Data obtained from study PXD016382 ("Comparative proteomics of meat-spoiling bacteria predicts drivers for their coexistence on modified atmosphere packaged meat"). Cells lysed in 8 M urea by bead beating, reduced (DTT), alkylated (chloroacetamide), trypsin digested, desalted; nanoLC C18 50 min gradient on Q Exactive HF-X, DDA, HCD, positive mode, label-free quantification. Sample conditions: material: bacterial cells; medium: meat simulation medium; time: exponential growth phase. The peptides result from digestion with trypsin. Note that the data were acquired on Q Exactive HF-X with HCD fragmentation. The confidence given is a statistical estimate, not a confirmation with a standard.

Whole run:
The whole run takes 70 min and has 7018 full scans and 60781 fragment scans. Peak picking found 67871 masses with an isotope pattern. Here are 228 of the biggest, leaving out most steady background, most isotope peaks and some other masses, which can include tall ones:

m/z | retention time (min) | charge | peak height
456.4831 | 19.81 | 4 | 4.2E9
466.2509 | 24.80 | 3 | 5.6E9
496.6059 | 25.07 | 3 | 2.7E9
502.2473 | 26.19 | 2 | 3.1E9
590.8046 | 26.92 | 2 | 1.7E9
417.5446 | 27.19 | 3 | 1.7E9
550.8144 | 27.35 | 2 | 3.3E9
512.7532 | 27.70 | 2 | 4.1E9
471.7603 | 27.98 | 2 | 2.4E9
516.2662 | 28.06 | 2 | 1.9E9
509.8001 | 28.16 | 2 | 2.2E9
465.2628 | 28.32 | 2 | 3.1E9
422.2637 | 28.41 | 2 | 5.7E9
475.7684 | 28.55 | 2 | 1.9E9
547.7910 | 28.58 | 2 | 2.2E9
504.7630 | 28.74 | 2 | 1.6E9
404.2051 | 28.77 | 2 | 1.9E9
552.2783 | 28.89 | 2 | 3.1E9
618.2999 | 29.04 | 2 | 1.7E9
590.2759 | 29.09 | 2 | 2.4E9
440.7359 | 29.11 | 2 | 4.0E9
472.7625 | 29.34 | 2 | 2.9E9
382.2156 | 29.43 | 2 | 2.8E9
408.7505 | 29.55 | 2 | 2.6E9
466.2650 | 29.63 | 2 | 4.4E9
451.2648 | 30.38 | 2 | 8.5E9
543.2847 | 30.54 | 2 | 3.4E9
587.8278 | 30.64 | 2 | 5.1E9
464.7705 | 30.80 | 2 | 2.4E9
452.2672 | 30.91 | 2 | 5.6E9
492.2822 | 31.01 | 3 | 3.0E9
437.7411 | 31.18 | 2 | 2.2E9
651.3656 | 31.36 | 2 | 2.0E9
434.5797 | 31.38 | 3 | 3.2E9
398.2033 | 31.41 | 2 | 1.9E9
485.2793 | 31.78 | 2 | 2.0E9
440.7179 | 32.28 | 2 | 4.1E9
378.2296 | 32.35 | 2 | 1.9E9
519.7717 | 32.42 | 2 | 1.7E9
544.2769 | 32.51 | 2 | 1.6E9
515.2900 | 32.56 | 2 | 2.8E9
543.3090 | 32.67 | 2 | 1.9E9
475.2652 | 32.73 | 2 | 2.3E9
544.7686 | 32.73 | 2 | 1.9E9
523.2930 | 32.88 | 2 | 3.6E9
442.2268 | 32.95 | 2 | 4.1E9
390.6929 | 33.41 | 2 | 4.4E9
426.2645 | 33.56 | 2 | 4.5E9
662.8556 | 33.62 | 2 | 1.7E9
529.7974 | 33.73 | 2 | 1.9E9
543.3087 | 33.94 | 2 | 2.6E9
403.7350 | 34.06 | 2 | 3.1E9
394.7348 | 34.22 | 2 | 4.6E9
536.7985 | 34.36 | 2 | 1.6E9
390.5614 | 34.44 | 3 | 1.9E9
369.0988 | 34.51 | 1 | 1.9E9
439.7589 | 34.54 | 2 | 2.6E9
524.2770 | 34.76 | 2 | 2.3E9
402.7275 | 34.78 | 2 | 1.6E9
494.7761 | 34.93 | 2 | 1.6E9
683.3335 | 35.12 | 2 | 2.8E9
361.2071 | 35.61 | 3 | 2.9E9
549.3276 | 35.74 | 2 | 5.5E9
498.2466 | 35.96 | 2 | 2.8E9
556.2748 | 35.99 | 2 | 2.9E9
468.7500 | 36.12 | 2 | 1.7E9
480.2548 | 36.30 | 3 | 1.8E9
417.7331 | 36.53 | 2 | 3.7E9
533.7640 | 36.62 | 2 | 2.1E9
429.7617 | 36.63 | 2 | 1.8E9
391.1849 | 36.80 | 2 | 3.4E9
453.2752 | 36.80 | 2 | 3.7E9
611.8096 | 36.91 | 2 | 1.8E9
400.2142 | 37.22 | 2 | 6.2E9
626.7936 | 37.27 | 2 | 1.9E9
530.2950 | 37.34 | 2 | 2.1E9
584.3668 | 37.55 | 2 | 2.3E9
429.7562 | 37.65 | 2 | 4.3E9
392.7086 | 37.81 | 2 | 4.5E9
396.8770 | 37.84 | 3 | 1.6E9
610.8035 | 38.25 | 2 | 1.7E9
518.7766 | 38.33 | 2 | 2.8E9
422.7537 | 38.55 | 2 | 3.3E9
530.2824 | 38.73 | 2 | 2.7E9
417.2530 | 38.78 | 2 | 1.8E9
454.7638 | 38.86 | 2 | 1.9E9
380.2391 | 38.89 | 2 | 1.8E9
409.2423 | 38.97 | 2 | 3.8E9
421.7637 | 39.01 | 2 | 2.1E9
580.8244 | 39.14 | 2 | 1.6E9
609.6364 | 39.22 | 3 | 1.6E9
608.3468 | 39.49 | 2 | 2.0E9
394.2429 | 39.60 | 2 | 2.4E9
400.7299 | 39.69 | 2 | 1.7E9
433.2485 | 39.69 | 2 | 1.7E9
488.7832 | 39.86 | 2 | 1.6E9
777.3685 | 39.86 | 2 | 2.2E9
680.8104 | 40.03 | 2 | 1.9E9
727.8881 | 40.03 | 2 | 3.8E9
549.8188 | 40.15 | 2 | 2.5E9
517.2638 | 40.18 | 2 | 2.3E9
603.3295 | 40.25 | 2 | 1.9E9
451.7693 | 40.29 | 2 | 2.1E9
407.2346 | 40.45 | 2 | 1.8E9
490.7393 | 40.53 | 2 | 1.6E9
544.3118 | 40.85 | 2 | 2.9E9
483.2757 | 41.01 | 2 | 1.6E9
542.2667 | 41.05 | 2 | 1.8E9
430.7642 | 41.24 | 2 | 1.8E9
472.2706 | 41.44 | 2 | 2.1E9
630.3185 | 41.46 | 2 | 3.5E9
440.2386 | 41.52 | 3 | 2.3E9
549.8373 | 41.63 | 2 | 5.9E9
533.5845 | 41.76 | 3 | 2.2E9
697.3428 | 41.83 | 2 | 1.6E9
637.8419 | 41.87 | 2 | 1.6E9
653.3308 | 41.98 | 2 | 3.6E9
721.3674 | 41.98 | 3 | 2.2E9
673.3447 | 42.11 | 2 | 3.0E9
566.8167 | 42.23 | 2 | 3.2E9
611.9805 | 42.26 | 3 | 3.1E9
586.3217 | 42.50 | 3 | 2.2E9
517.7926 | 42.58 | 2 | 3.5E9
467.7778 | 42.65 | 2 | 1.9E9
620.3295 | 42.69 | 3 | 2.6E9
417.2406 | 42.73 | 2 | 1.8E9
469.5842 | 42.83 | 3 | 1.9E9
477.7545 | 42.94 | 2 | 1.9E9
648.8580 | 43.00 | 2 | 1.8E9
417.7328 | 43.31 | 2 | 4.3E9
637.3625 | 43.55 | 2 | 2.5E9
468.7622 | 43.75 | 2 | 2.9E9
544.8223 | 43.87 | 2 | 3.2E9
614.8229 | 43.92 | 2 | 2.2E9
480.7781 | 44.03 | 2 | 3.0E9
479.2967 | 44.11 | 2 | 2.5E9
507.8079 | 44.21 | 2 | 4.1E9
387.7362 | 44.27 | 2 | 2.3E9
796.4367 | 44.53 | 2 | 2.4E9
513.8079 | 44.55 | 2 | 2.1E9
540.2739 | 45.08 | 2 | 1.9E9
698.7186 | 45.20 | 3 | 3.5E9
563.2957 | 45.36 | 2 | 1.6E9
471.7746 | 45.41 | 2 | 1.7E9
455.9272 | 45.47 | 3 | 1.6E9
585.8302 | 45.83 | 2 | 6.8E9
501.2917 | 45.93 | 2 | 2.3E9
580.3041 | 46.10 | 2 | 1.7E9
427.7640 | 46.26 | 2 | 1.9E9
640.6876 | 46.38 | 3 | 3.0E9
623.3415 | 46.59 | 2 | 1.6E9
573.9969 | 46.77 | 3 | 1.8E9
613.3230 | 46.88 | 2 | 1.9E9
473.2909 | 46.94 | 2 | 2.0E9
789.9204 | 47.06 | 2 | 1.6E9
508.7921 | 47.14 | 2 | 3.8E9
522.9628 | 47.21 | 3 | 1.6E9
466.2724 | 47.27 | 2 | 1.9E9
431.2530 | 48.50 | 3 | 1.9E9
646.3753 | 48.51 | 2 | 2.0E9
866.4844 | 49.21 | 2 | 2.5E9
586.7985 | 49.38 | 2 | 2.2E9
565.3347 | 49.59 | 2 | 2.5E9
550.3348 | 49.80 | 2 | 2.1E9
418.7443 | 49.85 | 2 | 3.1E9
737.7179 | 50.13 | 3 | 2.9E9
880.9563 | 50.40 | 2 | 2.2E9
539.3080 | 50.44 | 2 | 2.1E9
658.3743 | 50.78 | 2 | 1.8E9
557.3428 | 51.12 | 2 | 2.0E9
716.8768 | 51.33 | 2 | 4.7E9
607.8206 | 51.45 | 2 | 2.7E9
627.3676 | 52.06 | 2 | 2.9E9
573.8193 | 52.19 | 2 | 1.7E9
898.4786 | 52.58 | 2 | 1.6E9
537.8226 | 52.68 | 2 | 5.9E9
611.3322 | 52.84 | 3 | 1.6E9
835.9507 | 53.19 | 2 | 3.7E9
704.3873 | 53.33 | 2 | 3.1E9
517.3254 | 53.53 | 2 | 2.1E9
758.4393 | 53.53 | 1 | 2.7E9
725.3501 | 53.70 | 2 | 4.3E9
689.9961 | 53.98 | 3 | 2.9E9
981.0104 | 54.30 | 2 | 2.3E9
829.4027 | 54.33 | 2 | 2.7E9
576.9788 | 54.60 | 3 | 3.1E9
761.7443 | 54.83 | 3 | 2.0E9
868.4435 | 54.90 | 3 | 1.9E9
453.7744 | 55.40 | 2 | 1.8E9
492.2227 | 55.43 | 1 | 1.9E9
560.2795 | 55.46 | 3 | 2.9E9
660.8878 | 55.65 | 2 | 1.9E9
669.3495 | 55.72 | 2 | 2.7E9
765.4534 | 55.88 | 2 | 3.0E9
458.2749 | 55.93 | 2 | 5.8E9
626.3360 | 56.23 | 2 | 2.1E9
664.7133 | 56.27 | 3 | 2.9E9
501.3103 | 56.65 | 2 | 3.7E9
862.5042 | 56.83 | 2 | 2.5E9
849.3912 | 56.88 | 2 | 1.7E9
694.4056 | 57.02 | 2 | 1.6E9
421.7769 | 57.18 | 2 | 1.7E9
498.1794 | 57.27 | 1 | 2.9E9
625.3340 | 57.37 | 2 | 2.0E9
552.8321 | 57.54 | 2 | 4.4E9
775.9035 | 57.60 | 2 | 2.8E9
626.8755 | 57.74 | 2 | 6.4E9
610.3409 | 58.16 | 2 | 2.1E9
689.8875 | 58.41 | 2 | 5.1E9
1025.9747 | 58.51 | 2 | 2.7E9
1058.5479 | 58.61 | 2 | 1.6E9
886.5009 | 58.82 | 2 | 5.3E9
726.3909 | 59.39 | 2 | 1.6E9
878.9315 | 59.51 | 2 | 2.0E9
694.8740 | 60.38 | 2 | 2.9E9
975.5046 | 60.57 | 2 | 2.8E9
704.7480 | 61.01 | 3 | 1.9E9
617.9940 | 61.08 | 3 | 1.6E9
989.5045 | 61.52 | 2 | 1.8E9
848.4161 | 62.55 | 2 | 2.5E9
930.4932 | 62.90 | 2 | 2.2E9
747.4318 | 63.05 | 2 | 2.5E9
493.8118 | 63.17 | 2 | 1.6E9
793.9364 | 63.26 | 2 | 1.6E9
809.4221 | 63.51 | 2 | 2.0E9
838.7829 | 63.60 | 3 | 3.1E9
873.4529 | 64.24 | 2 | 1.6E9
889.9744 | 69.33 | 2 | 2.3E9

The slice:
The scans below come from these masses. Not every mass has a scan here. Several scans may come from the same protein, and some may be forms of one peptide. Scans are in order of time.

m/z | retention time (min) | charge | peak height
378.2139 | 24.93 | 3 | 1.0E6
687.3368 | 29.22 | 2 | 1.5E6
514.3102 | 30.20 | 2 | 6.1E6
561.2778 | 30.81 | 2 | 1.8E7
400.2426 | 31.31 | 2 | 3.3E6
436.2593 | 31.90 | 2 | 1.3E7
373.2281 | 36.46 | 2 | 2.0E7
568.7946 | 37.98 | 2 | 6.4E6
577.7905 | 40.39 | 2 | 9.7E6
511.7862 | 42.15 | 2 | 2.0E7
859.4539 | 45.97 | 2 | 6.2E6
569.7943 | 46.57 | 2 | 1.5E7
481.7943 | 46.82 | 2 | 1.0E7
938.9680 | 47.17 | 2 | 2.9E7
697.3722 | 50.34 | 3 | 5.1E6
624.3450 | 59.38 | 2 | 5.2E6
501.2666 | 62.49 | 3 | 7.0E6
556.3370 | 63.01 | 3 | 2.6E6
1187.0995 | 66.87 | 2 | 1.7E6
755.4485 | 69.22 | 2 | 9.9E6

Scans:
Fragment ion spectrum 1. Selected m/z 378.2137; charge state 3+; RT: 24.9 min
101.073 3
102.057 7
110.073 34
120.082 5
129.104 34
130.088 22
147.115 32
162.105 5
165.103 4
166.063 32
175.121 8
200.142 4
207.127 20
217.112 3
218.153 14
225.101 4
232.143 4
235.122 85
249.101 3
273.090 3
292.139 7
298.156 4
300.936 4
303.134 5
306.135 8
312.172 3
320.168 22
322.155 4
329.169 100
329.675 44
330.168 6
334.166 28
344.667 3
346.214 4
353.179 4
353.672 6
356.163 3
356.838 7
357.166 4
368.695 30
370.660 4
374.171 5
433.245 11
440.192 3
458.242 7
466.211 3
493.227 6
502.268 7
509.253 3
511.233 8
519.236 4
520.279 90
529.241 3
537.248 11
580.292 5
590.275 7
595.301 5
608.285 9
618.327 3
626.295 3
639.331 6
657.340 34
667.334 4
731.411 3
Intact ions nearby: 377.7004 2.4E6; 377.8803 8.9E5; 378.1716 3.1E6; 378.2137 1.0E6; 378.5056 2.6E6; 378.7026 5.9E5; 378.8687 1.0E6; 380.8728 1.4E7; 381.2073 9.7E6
Rank 1: TGNKIENVTR with an M+1 precursor
Confidence in the match: doubtful, 30%
Alternatives: KAQQIMSQAK (doubtful, 30%)
Fragment matches for the leading candidate: {"175.121": "y1+", "618.327": "y5+", "731.411": "y6+", "102.057": "Imm-E"}

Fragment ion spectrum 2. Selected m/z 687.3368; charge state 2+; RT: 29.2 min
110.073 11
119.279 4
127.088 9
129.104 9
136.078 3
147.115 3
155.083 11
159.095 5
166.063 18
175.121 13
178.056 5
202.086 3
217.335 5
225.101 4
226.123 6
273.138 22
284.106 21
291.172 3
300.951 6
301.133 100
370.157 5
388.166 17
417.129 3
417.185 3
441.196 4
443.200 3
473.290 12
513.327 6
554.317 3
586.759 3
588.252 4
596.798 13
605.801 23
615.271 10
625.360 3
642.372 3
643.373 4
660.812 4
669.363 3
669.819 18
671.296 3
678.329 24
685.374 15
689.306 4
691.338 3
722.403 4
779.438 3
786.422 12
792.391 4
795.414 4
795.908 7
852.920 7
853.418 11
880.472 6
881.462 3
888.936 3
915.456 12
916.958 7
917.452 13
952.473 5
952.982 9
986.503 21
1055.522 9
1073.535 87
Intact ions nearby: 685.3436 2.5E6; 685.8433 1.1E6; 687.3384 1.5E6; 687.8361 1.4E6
Rank 1: YHSAETPDNALR
Confidence in the match: confident, 99%
Fragment matches: {"175.121": "y1+", "473.290": "y4+", "685.374": "y6+", "786.422": "y7+", "915.456": "y8+", "986.503": "y9+", "1073.535": "y10+", "605.801": "y11++", "301.133": "b2+", "388.166": "b3+", "588.252": "b5+", "689.306": "b6+", "1055.522": "y10-H2O+", "596.798": "y11-H2O++", "370.157": "b3-H2O+", "441.196": "b4-H2O+", "671.296": "b6-H2O+", "273.138": "a2+", "678.329": "prec-H2O++", "225.101": "int. HS", "110.073": "Imm-H", "136.078": "Imm-Y"}

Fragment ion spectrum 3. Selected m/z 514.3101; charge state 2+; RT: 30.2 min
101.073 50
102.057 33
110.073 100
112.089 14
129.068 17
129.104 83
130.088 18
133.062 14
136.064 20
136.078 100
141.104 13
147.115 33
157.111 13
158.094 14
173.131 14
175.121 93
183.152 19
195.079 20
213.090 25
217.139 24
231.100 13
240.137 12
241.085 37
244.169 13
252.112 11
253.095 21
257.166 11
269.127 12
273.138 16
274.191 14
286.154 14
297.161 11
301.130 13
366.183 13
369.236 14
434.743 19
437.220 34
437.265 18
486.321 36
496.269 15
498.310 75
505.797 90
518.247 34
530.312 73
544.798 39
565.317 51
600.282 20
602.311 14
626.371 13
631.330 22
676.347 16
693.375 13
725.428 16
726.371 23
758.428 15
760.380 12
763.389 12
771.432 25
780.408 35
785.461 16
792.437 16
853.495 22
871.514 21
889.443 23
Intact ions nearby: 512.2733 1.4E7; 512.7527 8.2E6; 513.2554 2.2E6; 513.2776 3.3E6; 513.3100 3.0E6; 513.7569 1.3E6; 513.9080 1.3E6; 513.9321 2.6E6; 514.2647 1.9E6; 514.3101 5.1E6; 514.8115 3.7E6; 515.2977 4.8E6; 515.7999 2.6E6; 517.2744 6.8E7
Rank 1: RILDQVQR
Confidence in the match: confident, 99%
Fragment matches: {"175.121": "y1+", "530.312": "y4+", "758.428": "y6+", "871.514": "y7+", "498.310": "b4+", "626.371": "b5+", "725.428": "b6+", "853.495": "b7+", "157.111": "y1-H2O+", "158.094": "y1-NH3+", "286.154": "y2-NH3+", "505.797": "prec-NH3++", "101.073": "Imm-Q", "112.089": "Imm-R-NH3"}

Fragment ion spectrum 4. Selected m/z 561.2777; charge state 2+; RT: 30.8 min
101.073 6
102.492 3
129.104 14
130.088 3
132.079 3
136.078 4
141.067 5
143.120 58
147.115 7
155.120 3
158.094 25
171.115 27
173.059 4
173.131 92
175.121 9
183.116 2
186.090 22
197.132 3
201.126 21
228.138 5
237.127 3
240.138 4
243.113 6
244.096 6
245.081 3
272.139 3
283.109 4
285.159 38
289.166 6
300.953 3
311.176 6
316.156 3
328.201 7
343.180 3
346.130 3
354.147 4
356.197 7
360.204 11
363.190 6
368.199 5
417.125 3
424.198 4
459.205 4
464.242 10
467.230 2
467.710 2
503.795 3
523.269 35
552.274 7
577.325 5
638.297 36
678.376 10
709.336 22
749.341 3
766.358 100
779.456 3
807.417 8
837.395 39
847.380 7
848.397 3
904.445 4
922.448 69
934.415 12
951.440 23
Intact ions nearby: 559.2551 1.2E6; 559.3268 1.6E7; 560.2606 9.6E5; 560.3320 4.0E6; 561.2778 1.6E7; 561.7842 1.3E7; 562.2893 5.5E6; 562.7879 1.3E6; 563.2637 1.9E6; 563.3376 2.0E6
Rank 1: GLNAGADYANR
Confidence in the match: confident, 99%
Fragment matches: {"175.121": "y1+", "289.166": "y2+", "360.204": "y3+", "523.269": "y4+", "638.297": "y5+", "709.336": "y6+", "766.358": "y7+", "837.395": "y8+", "951.440": "y9+", "171.115": "b2+", "285.159": "b3+", "356.197": "b4+", "158.094": "y1-NH3+", "272.139": "y2-NH3+", "343.180": "y3-NH3+", "934.415": "y9-NH3+", "467.710": "y9-NH3++", "467.230": "b6-NH3+", "143.120": "a2+", "328.201": "a4+", "552.274": "prec-H2O++", "186.090": "int. NA", "228.138": "int. LN", "243.113": "int. NAG", "244.096": "int. GAD", "136.078": "Imm-Y"}

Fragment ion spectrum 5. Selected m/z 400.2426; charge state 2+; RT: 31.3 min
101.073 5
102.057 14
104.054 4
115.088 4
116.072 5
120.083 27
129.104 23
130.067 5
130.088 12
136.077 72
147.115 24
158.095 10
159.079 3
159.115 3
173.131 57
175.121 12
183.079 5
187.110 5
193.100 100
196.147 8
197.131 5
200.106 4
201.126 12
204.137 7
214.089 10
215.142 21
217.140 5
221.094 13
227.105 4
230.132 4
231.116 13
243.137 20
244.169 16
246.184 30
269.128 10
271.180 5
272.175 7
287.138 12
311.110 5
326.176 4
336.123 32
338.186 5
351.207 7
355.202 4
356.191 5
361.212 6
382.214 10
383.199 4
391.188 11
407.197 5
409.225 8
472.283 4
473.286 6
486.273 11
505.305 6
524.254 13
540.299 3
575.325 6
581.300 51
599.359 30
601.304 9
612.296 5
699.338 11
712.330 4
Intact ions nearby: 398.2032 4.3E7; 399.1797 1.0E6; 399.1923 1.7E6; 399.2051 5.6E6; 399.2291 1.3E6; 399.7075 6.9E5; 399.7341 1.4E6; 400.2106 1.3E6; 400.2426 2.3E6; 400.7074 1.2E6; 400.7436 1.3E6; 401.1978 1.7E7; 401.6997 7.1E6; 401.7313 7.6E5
Rank 1: SLINQPK
Confidence in the match: doubtful, 35%
Fragment matches: {"147.115": "y1+", "244.169": "y2+", "486.273": "y4+", "599.359": "y5+", "201.126": "b2+", "129.104": "y1-H2O+", "130.088": "y1-NH3+", "355.202": "y3-NH3+", "173.131": "a2+", "101.073": "Imm-Q"}

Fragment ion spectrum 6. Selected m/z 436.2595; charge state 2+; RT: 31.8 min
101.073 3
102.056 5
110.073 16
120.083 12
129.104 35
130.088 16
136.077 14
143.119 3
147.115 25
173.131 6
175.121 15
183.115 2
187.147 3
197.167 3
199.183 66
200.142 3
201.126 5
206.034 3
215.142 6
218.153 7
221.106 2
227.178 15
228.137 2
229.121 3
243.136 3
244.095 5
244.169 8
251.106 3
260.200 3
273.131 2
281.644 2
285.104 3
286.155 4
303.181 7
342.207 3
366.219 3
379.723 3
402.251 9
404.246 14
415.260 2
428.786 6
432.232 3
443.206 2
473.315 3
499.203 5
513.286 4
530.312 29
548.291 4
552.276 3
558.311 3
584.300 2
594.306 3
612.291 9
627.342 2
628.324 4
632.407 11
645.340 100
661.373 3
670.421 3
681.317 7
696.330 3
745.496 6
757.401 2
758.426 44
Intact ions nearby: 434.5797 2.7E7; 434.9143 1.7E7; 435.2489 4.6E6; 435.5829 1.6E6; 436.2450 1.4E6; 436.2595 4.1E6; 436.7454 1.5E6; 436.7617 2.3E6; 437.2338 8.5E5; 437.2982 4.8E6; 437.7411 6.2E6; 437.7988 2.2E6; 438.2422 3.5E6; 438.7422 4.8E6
Against scan 3, this peptide measures about 156.10 Da lighter. Recurring here: scan 3's y1+, y4+ and y6+. Shifted by that mass: scan 3's b4+ to 342.207 (b3+ here).
Rank 1: ILDQVQR
Confidence in the match: confident, 99%
Fragment matches: {"175.121": "y1+", "303.181": "y2+", "402.251": "y3+", "530.312": "y4+", "645.340": "y5+", "758.426": "y6+", "227.178": "b2+", "342.207": "b3+", "286.155": "y2-NH3+", "513.286": "y4-NH3+", "199.183": "a2+", "200.142": "int. QV-CO", "201.126": "int. LD-CO", "228.137": "int. QV", "229.121": "int. LD", "244.095": "int. DQ", "101.073": "Imm-Q"}

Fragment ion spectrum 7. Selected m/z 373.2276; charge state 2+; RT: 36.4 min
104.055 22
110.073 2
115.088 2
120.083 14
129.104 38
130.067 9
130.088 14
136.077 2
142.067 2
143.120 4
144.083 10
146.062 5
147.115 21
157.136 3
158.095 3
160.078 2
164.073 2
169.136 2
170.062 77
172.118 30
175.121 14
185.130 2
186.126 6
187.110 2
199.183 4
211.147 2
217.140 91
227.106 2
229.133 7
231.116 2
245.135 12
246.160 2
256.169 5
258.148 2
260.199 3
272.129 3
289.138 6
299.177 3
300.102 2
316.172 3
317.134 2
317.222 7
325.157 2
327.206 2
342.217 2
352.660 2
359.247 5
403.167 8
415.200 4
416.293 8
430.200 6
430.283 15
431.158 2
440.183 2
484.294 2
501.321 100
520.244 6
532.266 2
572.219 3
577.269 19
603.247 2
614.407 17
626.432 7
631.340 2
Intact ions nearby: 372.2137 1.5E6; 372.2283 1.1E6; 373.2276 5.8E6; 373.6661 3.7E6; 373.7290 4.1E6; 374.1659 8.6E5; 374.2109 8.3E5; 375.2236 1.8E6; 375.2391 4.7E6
Rank 1: MIAAIAR
Confidence in the match: confident, 99%
Fragment matches: {"175.121": "y1+", "246.160": "y2+", "359.247": "y3+", "430.283": "y4+", "501.321": "y5+", "614.407": "y6+", "245.135": "b2+", "316.172": "b3+", "158.095": "y1-NH3+", "229.133": "y2-NH3+", "342.217": "y3-NH3+", "484.294": "y5-NH3+", "217.140": "a2+", "157.136": "int. IA-CO", "185.130": "int. IA", "256.169": "int. IAA", "327.206": "int. AAIA", "104.055": "Imm-M"}

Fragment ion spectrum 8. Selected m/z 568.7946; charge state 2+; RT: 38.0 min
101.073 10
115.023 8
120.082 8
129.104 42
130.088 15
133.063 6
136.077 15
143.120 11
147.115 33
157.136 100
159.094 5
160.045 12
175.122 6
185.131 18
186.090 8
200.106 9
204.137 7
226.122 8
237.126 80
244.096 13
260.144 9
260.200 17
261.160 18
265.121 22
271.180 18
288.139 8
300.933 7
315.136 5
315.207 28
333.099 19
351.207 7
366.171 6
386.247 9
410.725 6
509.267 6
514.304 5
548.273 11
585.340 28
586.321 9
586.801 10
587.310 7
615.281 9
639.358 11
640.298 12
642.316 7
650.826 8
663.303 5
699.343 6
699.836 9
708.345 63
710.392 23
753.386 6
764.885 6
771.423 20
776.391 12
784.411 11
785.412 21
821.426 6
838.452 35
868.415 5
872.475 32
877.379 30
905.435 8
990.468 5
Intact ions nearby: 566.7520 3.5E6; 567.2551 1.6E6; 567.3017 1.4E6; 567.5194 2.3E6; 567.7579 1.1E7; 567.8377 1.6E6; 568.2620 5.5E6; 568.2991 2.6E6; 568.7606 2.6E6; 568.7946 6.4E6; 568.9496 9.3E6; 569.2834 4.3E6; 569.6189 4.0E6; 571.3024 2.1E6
Rank 1: TYTWAQAPAK
Confidence in the match: fairly confident, 90%
Fragment matches: {"147.115": "y1+", "315.207": "y3+", "386.247": "y4+", "514.304": "y5+", "585.340": "y6+", "771.423": "y7+", "872.475": "y8+", "265.121": "b2+", "366.171": "b3+", "129.104": "y1-H2O+", "130.088": "y1-NH3+", "509.267": "y9-H2O++", "237.126": "a2+", "101.073": "Imm-Q", "136.077": "Imm-Y", "159.094": "Imm-W"}
Probably co-isolated: GAGIQATYTVR (2+, m/z 568.82): y1+ 175.122, b3+ 186.090, y5+ 639.358, y6+ 710.392, y7+ 838.452

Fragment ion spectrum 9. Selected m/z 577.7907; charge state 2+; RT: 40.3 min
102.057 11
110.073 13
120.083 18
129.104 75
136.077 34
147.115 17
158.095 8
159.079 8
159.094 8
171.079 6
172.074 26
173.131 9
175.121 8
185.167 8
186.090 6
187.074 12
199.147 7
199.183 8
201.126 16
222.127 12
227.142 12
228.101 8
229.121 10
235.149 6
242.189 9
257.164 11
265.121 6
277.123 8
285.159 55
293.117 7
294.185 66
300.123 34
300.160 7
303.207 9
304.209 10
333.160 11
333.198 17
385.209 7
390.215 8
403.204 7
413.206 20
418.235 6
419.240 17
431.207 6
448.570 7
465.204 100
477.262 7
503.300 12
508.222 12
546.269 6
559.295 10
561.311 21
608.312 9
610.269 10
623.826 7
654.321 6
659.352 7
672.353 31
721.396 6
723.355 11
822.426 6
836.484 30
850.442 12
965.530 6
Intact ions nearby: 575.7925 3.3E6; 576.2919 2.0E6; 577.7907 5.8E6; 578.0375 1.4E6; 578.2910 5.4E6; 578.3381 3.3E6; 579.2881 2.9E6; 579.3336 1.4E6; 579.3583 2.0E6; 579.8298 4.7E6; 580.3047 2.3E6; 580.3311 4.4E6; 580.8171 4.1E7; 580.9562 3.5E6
Rank 1: NAFVLGM[+15.9949]SSGR
Confidence in the match: fairly confident, 90%
Fragment matches: {"175.121": "y1+", "610.269": "y6+", "723.355": "y7+", "822.426": "y8+", "186.090": "b2+", "333.160": "b3+", "546.269": "y6-CH4SO+", "659.352": "y7-CH4SO+", "403.204": "y8-NH3++", "158.095": "a2+", "120.083": "Imm-F"}
Probably co-isolated: DGTGELVYEPSGHEPHVIAGSR (4+, m/z 577.54): y4+ 390.215, y5+ 503.300, y8+ 836.484, y9+ 965.530

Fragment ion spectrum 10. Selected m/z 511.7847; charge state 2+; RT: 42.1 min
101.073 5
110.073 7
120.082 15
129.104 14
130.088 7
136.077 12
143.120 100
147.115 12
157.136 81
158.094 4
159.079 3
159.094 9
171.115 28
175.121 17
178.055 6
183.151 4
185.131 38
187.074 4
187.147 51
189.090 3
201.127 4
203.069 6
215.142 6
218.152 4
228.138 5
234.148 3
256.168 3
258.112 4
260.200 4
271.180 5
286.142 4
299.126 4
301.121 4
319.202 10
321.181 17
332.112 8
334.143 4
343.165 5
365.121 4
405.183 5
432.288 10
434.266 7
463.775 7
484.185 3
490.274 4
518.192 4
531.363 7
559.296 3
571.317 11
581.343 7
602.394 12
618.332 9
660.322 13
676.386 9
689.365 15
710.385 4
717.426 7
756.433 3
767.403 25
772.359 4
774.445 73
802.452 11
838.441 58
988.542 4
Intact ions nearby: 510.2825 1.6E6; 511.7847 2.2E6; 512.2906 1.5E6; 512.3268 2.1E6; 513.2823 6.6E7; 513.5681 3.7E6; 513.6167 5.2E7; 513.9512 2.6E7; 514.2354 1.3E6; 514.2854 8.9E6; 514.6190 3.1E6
Rank 1: ALAGEFISSK
Confidence in the match: confident, 99%
Fragment matches: {"147.115": "y1+", "234.148": "y2+", "321.181": "y3+", "434.266": "y4+", "581.343": "y5+", "710.385": "y6+", "767.403": "y7+", "838.441": "y8+", "185.131": "b2+", "256.168": "b3+", "129.104": "y1-H2O+", "130.088": "y1-NH3+", "157.136": "a2+", "258.112": "int. AGE", "334.143": "int. GEF", "405.183": "int. AGEF", "120.082": "Imm-F"}

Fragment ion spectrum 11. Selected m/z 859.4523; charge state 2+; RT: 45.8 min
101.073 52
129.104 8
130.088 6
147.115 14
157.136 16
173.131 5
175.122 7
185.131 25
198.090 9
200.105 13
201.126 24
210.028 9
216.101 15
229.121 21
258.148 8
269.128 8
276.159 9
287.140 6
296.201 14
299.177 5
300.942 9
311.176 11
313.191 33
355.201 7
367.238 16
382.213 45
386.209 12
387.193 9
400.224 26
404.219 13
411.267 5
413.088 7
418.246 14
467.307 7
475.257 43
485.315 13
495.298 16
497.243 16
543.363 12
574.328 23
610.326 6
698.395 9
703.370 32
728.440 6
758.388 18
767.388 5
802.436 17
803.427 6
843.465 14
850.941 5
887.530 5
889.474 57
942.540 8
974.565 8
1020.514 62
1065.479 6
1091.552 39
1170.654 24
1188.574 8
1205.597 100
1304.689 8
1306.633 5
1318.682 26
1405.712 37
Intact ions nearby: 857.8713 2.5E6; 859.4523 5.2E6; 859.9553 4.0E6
Rank 1: LAQSINAMSVEVAQEK
Confidence in the match: confident, 99%
Fragment matches: {"147.115": "y1+", "276.159": "y2+", "404.219": "y3+", "475.257": "y4+", "574.328": "y5+", "703.370": "y6+", "802.436": "y7+", "889.474": "y8+", "1020.514": "y9+", "1091.552": "y10+", "1205.597": "y11+", "1318.682": "y12+", "1405.712": "y13+", "767.388": "y14++", "185.131": "b2+", "313.191": "b3+", "400.224": "b4+", "698.395": "b7+", "129.104": "y1-H2O+", "130.088": "y1-NH3+", "258.148": "y2-H2O+", "386.209": "y3-H2O+", "387.193": "y3-NH3+", "1188.574": "y11-NH3+", "758.388": "y14-H2O++", "382.213": "b4-H2O+", "495.298": "b5-H2O+", "610.326": "b6-NH3+", "157.136": "a2+", "850.941": "prec-NH3++", "173.131": "int. SI-CO", "198.090": "int. QS-H2O", "200.105": "int. AQ", "201.126": "int. SI", "216.101": "int. QS", "229.121": "int. VE", "269.128": "int. AQS-H2O", "287.140": "int. AQS", "299.177": "int. INA", "101.073": "Imm-Q"}

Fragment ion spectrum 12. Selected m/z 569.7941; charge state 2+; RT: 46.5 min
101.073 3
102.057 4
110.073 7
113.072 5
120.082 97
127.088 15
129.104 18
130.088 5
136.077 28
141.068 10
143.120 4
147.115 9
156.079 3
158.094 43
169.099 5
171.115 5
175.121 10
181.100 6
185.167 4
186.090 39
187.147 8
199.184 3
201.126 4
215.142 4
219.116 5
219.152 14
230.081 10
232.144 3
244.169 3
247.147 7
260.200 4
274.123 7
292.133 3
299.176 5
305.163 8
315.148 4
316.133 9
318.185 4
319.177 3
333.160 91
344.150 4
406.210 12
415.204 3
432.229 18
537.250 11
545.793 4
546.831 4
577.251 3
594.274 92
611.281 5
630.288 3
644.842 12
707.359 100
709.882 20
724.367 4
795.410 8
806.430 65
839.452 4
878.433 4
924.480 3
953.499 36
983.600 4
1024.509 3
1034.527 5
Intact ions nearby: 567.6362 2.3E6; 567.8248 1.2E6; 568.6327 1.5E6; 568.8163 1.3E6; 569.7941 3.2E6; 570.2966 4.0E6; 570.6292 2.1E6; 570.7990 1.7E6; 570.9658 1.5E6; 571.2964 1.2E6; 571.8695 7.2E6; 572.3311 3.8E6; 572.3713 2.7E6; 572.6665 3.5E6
Compared with scan 9, this peptide measures about 15.99 Da lighter. Recurring here: scan 9's b2+, b3+ and y1+. Shifted by that mass: that scan's y6+ to 594.274, y7+ to 707.359, y8+ to 806.430.
Rank 1: NAFVLGMSSGR
Confidence in the match: confident, 99%
Fragment matches: {"175.121": "y1+", "232.144": "y2+", "319.177": "y3+", "406.210": "y4+", "537.250": "y5+", "594.274": "y6+", "707.359": "y7+", "806.430": "y8+", "953.499": "y9+", "186.090": "b2+", "333.160": "b3+", "432.229": "b4+", "577.251": "y6-NH3+", "315.148": "b3-H2O+", "316.133": "b3-NH3+", "415.204": "b4-NH3+", "158.094": "a2+", "305.163": "a3+", "143.120": "int. LG-CO", "171.115": "int. LG", "219.116": "int. AF", "219.152": "int. FV-CO", "247.147": "int. FV", "318.185": "int. AFV", "120.082": "Imm-F"}

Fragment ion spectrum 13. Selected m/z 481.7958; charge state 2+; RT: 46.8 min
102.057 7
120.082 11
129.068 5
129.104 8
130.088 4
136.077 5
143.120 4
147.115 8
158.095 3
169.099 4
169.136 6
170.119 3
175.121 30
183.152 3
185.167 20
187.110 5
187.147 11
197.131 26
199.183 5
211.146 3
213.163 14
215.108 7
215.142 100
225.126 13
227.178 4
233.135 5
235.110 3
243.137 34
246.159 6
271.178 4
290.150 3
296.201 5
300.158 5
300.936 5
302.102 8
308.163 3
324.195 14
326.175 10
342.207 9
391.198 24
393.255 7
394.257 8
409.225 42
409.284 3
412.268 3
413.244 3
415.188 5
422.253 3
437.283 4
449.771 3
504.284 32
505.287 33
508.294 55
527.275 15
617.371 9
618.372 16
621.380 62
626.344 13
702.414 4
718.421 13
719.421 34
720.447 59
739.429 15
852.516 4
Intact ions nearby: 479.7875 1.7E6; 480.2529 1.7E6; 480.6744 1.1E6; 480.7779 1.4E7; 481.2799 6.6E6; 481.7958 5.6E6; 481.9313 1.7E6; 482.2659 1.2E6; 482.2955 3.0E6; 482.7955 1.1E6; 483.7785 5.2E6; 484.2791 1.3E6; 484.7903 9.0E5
Rank 1: EIVLVYAR
Confidence in the match: confident, 99%
Fragment matches: {"175.121": "y1+", "246.159": "y2+", "409.225": "y3+", "508.294": "y4+", "621.380": "y5+", "720.447": "y6+", "243.137": "b2+", "342.207": "b3+", "158.095": "y1-NH3+", "225.126": "b2-H2O+", "324.195": "b3-H2O+", "437.283": "b4-H2O+", "102.057": "a1+", "215.142": "a2+", "185.167": "int. IV-CO", "213.163": "int. IV", "235.110": "int. YA", "136.077": "Imm-Y"}
Probably co-isolated: ELTLLTDR (2+, m/z 480.78): y2+ 290.150, y3+ 391.198, y4+ 504.284, y5+ 617.371, y6+ 718.421

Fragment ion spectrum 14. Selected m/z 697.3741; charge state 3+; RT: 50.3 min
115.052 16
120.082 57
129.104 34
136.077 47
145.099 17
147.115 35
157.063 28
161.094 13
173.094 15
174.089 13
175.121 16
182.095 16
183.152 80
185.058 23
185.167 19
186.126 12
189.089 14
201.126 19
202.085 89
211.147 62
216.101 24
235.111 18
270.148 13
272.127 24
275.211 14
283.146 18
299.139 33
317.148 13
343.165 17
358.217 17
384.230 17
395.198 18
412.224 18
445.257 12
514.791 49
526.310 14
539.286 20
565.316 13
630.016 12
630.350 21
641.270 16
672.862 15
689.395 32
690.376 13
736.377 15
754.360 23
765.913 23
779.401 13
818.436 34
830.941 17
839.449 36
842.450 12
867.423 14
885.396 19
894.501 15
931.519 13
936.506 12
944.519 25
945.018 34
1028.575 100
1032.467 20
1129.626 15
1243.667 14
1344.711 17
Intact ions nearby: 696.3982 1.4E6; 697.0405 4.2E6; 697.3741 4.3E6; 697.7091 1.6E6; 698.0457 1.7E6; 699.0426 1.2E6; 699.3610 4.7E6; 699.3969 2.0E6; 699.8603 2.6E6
Rank 1: none found

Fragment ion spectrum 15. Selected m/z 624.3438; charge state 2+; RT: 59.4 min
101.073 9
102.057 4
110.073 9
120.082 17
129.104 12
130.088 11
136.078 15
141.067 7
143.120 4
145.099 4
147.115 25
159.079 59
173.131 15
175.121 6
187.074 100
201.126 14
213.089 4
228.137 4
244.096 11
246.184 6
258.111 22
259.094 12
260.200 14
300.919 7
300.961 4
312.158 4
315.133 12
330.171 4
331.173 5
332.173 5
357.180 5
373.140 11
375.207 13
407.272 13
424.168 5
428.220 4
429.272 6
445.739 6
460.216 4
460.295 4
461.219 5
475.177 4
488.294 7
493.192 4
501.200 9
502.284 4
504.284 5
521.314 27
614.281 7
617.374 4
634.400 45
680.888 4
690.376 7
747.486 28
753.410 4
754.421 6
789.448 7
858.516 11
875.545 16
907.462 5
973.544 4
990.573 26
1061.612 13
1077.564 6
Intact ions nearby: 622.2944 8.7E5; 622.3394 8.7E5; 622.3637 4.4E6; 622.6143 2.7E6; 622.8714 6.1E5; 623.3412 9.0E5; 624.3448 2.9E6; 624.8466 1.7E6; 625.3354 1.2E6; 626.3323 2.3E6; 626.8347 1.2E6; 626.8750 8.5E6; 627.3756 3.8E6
Rank 1: DAADQIINFIK
Confidence in the match: confident, 99%
Fragment matches: {"147.115": "y1+", "260.200": "y2+", "407.272": "y3+", "521.314": "y4+", "634.400": "y5+", "747.486": "y6+", "875.545": "y7+", "990.573": "y8+", "1061.612": "y9+", "187.074": "b2+", "258.111": "b3+", "373.140": "b4+", "501.200": "b5+", "614.281": "b6+", "129.104": "y1-H2O+", "130.088": "y1-NH3+", "504.284": "y4-NH3+", "617.374": "y5-NH3+", "858.516": "y7-NH3+", "973.544": "y8-NH3+", "159.079": "a2+", "228.137": "int. IN", "244.096": "int. DQ", "315.133": "int. ADQ", "357.180": "int. DQI", "375.207": "int. INF", "428.220": "int. ADQI", "488.294": "int. IINF", "101.073": "Imm-Q", "120.082": "Imm-F"}

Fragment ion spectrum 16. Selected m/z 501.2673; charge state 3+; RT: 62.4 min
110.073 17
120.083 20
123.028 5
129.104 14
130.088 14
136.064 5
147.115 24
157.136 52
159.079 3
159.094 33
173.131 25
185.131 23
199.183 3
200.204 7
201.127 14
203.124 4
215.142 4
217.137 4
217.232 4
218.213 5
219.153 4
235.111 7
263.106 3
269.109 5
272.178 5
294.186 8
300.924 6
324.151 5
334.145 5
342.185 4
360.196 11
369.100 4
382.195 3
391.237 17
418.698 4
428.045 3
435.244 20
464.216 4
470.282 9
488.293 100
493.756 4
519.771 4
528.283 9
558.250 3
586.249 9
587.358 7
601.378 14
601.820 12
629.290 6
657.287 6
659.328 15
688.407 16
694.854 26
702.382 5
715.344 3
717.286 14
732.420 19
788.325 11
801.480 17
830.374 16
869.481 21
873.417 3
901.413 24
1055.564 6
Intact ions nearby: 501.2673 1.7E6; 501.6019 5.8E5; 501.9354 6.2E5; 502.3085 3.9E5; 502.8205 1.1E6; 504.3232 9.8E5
Rank 1: LADFWHMLPPFK
Confidence in the match: confident, 99%
Fragment matches: {"147.115": "y1+", "294.186": "y2+", "391.237": "y3+", "488.293": "y4+", "601.378": "y5+", "732.420": "y6+", "869.481": "y7+", "435.244": "y7++", "1055.564": "y8+", "528.283": "y8++", "601.820": "y9++", "659.328": "y10++", "694.854": "y11++", "185.131": "b2+", "901.413": "b7+", "129.104": "y1-H2O+", "130.088": "y1-NH3+", "470.282": "y4-H2O+", "519.771": "y8-NH3++", "157.136": "a2+", "873.417": "a7+", "235.111": "int. DF-CO", "263.106": "int. DF", "269.109": "int. HM", "324.151": "int. WH", "334.145": "int. ADF", "342.185": "int. PPF", "382.195": "int. HML", "586.249": "int. DFWH", "110.073": "Imm-H", "120.083": "Imm-F", "159.094": "Imm-W"}

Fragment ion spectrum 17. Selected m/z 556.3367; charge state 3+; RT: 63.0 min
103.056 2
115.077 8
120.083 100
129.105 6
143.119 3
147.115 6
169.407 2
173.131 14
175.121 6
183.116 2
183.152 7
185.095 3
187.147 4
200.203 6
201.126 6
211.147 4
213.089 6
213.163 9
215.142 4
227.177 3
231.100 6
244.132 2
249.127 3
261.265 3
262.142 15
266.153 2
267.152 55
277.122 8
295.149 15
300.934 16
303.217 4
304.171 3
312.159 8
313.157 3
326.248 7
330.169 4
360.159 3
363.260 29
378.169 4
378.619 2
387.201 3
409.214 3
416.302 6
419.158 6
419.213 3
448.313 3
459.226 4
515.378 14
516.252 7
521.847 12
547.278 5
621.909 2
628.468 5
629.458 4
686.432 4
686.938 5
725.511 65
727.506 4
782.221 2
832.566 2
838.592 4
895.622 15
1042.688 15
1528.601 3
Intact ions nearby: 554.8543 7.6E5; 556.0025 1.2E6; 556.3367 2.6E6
Rank 1: FFETVFGLPIVLKR with an M+1 precursor
Confidence in the match: confident, 99%
Fragment matches: {"175.121": "y1+", "303.217": "y2+", "416.302": "y3+", "515.378": "y4+", "725.511": "y6+", "363.260": "y6++", "838.592": "y7+", "895.622": "y8+", "448.313": "y8++", "1042.688": "y9+", "521.847": "y9++", "621.909": "y11++", "686.432": "y12++", "295.149": "b2+", "267.152": "a2+", "173.131": "int. TV-CO", "183.116": "int. TV-H2O", "183.152": "int. LP-CO", "201.126": "int. TV", "211.147": "int. LP", "213.089": "int. ET-H2O", "213.163": "int. IV", "231.100": "int. ET", "249.127": "int. FE-CO", "277.122": "int. FE", "304.171": "int. VFG", "312.159": "int. ETV-H2O", "326.248": "int. IVL", "330.169": "int. ETV", "360.159": "int. FET-H2O", "378.169": "int. FET", "120.083": "Imm-F", "686.938": "y12++ 13C"}

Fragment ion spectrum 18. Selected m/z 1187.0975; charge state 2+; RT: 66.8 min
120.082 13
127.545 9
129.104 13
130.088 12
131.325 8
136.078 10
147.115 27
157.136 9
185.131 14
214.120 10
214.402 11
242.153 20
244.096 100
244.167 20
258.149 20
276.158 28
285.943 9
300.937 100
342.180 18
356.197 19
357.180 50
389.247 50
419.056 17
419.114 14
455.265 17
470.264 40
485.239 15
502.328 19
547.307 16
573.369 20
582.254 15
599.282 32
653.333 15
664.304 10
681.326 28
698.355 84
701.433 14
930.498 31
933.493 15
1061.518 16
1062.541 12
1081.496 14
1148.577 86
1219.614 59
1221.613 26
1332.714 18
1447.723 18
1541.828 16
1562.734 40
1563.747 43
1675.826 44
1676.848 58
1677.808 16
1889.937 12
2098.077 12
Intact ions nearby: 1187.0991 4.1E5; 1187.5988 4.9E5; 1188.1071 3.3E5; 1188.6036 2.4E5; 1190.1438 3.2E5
Rank 1: DQLQNVIDDLASMNDQAIIEK
Confidence in the match: confident, 99%
Fragment matches: {"147.115": "y1+", "276.158": "y2+", "389.247": "y3+", "502.328": "y4+", "573.369": "y5+", "701.433": "y6+", "930.498": "y8+", "1061.518": "y9+", "1148.577": "y10+", "1219.614": "y11+", "1332.714": "y12+", "1447.723": "y13+", "1562.734": "y14+", "1675.826": "y15+", "244.096": "b2+", "357.180": "b3+", "485.239": "b4+", "599.282": "b5+", "698.355": "b6+", "129.104": "y1-H2O+", "130.088": "y1-NH3+", "258.149": "y2-H2O+", "582.254": "b5-NH3+", "681.326": "b6-NH3+", "157.136": "int. LA-CO", "185.131": "int. LA", "214.120": "int. NV", "242.153": "int. QL", "342.180": "int. QNV", "356.197": "int. LQN", "455.265": "int. LQNV", "1563.747": "y14+ 13C"}

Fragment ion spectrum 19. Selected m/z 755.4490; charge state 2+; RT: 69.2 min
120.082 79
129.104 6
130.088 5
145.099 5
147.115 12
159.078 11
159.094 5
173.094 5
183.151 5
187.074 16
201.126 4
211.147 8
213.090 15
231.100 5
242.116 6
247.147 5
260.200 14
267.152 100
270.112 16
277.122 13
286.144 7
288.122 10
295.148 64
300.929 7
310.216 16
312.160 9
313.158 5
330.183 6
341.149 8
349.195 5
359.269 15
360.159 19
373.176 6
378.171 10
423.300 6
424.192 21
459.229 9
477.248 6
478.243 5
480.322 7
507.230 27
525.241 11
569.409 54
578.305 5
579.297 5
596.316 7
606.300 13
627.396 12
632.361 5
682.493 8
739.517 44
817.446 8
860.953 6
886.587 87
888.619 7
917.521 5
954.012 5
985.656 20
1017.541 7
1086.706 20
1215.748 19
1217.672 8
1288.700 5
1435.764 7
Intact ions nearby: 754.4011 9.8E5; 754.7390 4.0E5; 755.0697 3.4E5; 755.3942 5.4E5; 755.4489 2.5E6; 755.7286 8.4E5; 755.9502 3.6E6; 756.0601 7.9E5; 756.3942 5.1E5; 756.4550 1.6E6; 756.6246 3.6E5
Rank 1: FFETVFGLPIVLK
Confidence in the match: confident, 99%
Fragment matches: {"147.115": "y1+", "260.200": "y2+", "359.269": "y3+", "569.409": "y5+", "682.493": "y6+", "739.517": "y7+", "886.587": "y8+", "985.656": "y9+", "1086.706": "y10+", "1215.748": "y11+", "295.148": "b2+", "424.192": "b3+", "525.241": "b4+", "129.104": "y1-H2O+", "130.088": "y1-NH3+", "507.230": "b4-H2O+", "606.300": "b5-H2O+", "267.152": "a2+", "183.151": "int. LP-CO", "201.126": "int. TV", "211.147": "int. LP", "213.090": "int. ET-H2O", "231.100": "int. ET", "247.147": "int. VF", "277.122": "int. FE", "310.216": "int. PIV", "360.159": "int. FET-H2O", "378.171": "int. FET", "423.300": "int. LPIV", "120.082": "Imm-F"}

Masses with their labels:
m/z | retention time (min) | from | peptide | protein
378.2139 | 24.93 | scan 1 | TGNKIENVTR with an M+1 precursor (only a guess) | HD domain-containing protein (A0AB35G0S0), if the peptide is right
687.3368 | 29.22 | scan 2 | YHSAETPDNALR | HD domain-containing protein (A0AB35G0S0)
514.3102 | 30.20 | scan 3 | RILDQVQR | HD domain-containing protein (A0AB35G0S0)
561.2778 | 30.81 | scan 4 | GLNAGADYANR | Sortase A, LPXTG specific (A0ABP2B151)
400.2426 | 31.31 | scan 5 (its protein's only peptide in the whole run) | SLINQPK (only a guess) | ABC transporter ATP-binding protein (A0AB35G1Q4), if the peptide is right (rests on one peptide)
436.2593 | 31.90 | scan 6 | ILDQVQR | HD domain-containing protein (A0AB35G0S0)
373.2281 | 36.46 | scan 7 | MIAAIAR | HD domain-containing protein (A0AB35G0S0)
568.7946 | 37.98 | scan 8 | TYTWAQAPAK | Sortase A, LPXTG specific (A0ABP2B151)
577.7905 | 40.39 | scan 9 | NAFVLGM[+15.9949]SSGR | HD domain-containing protein (A0AB35G0S0)
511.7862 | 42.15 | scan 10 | ALAGEFISSK | HD domain-containing protein (A0AB35G0S0)
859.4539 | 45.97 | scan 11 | LAQSINAMSVEVAQEK | HD domain-containing protein (A0AB35G0S0)
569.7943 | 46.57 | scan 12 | NAFVLGMSSGR | HD domain-containing protein (A0AB35G0S0)
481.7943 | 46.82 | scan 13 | EIVLVYAR | HD domain-containing protein (A0AB35G0S0)
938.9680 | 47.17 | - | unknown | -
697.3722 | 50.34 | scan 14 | unknown | -
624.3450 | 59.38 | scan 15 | DAADQIINFIK | SDR family oxidoreductase (A0AB35FZU9)
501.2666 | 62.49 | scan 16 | LADFWHMLPPFK | HD domain-containing protein (A0AB35G0S0)
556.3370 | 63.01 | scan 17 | FFETVFGLPIVLKR with an M+1 precursor | HD domain-containing protein (A0AB35G0S0)
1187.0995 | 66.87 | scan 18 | DQLQNVIDDLASMNDQAIIEK | HD domain-containing protein (A0AB35G0S0)
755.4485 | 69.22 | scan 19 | FFETVFGLPIVLK | HD domain-containing protein (A0AB35G0S0)

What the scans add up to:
- Scans 2, 3, 6, 7, 9, 10, 11, 12, 13, 16, 17, 18 and 19: 12 peptides of HD domain-containing protein (KII88_07320, A0AB35G0S0). These scans cover residues 52-59, 132-142, 166-203, 233-253, 324-331, 392-410 and 479-492 of its 497 residues. Scan 1 may belong here too.
- Scans 4 and 8: 2 peptides of Sortase A, LPXTG specific (C122C_1793, A0ABP2B151). These scans cover residues 148-158 and 278-287 of its 322 residues.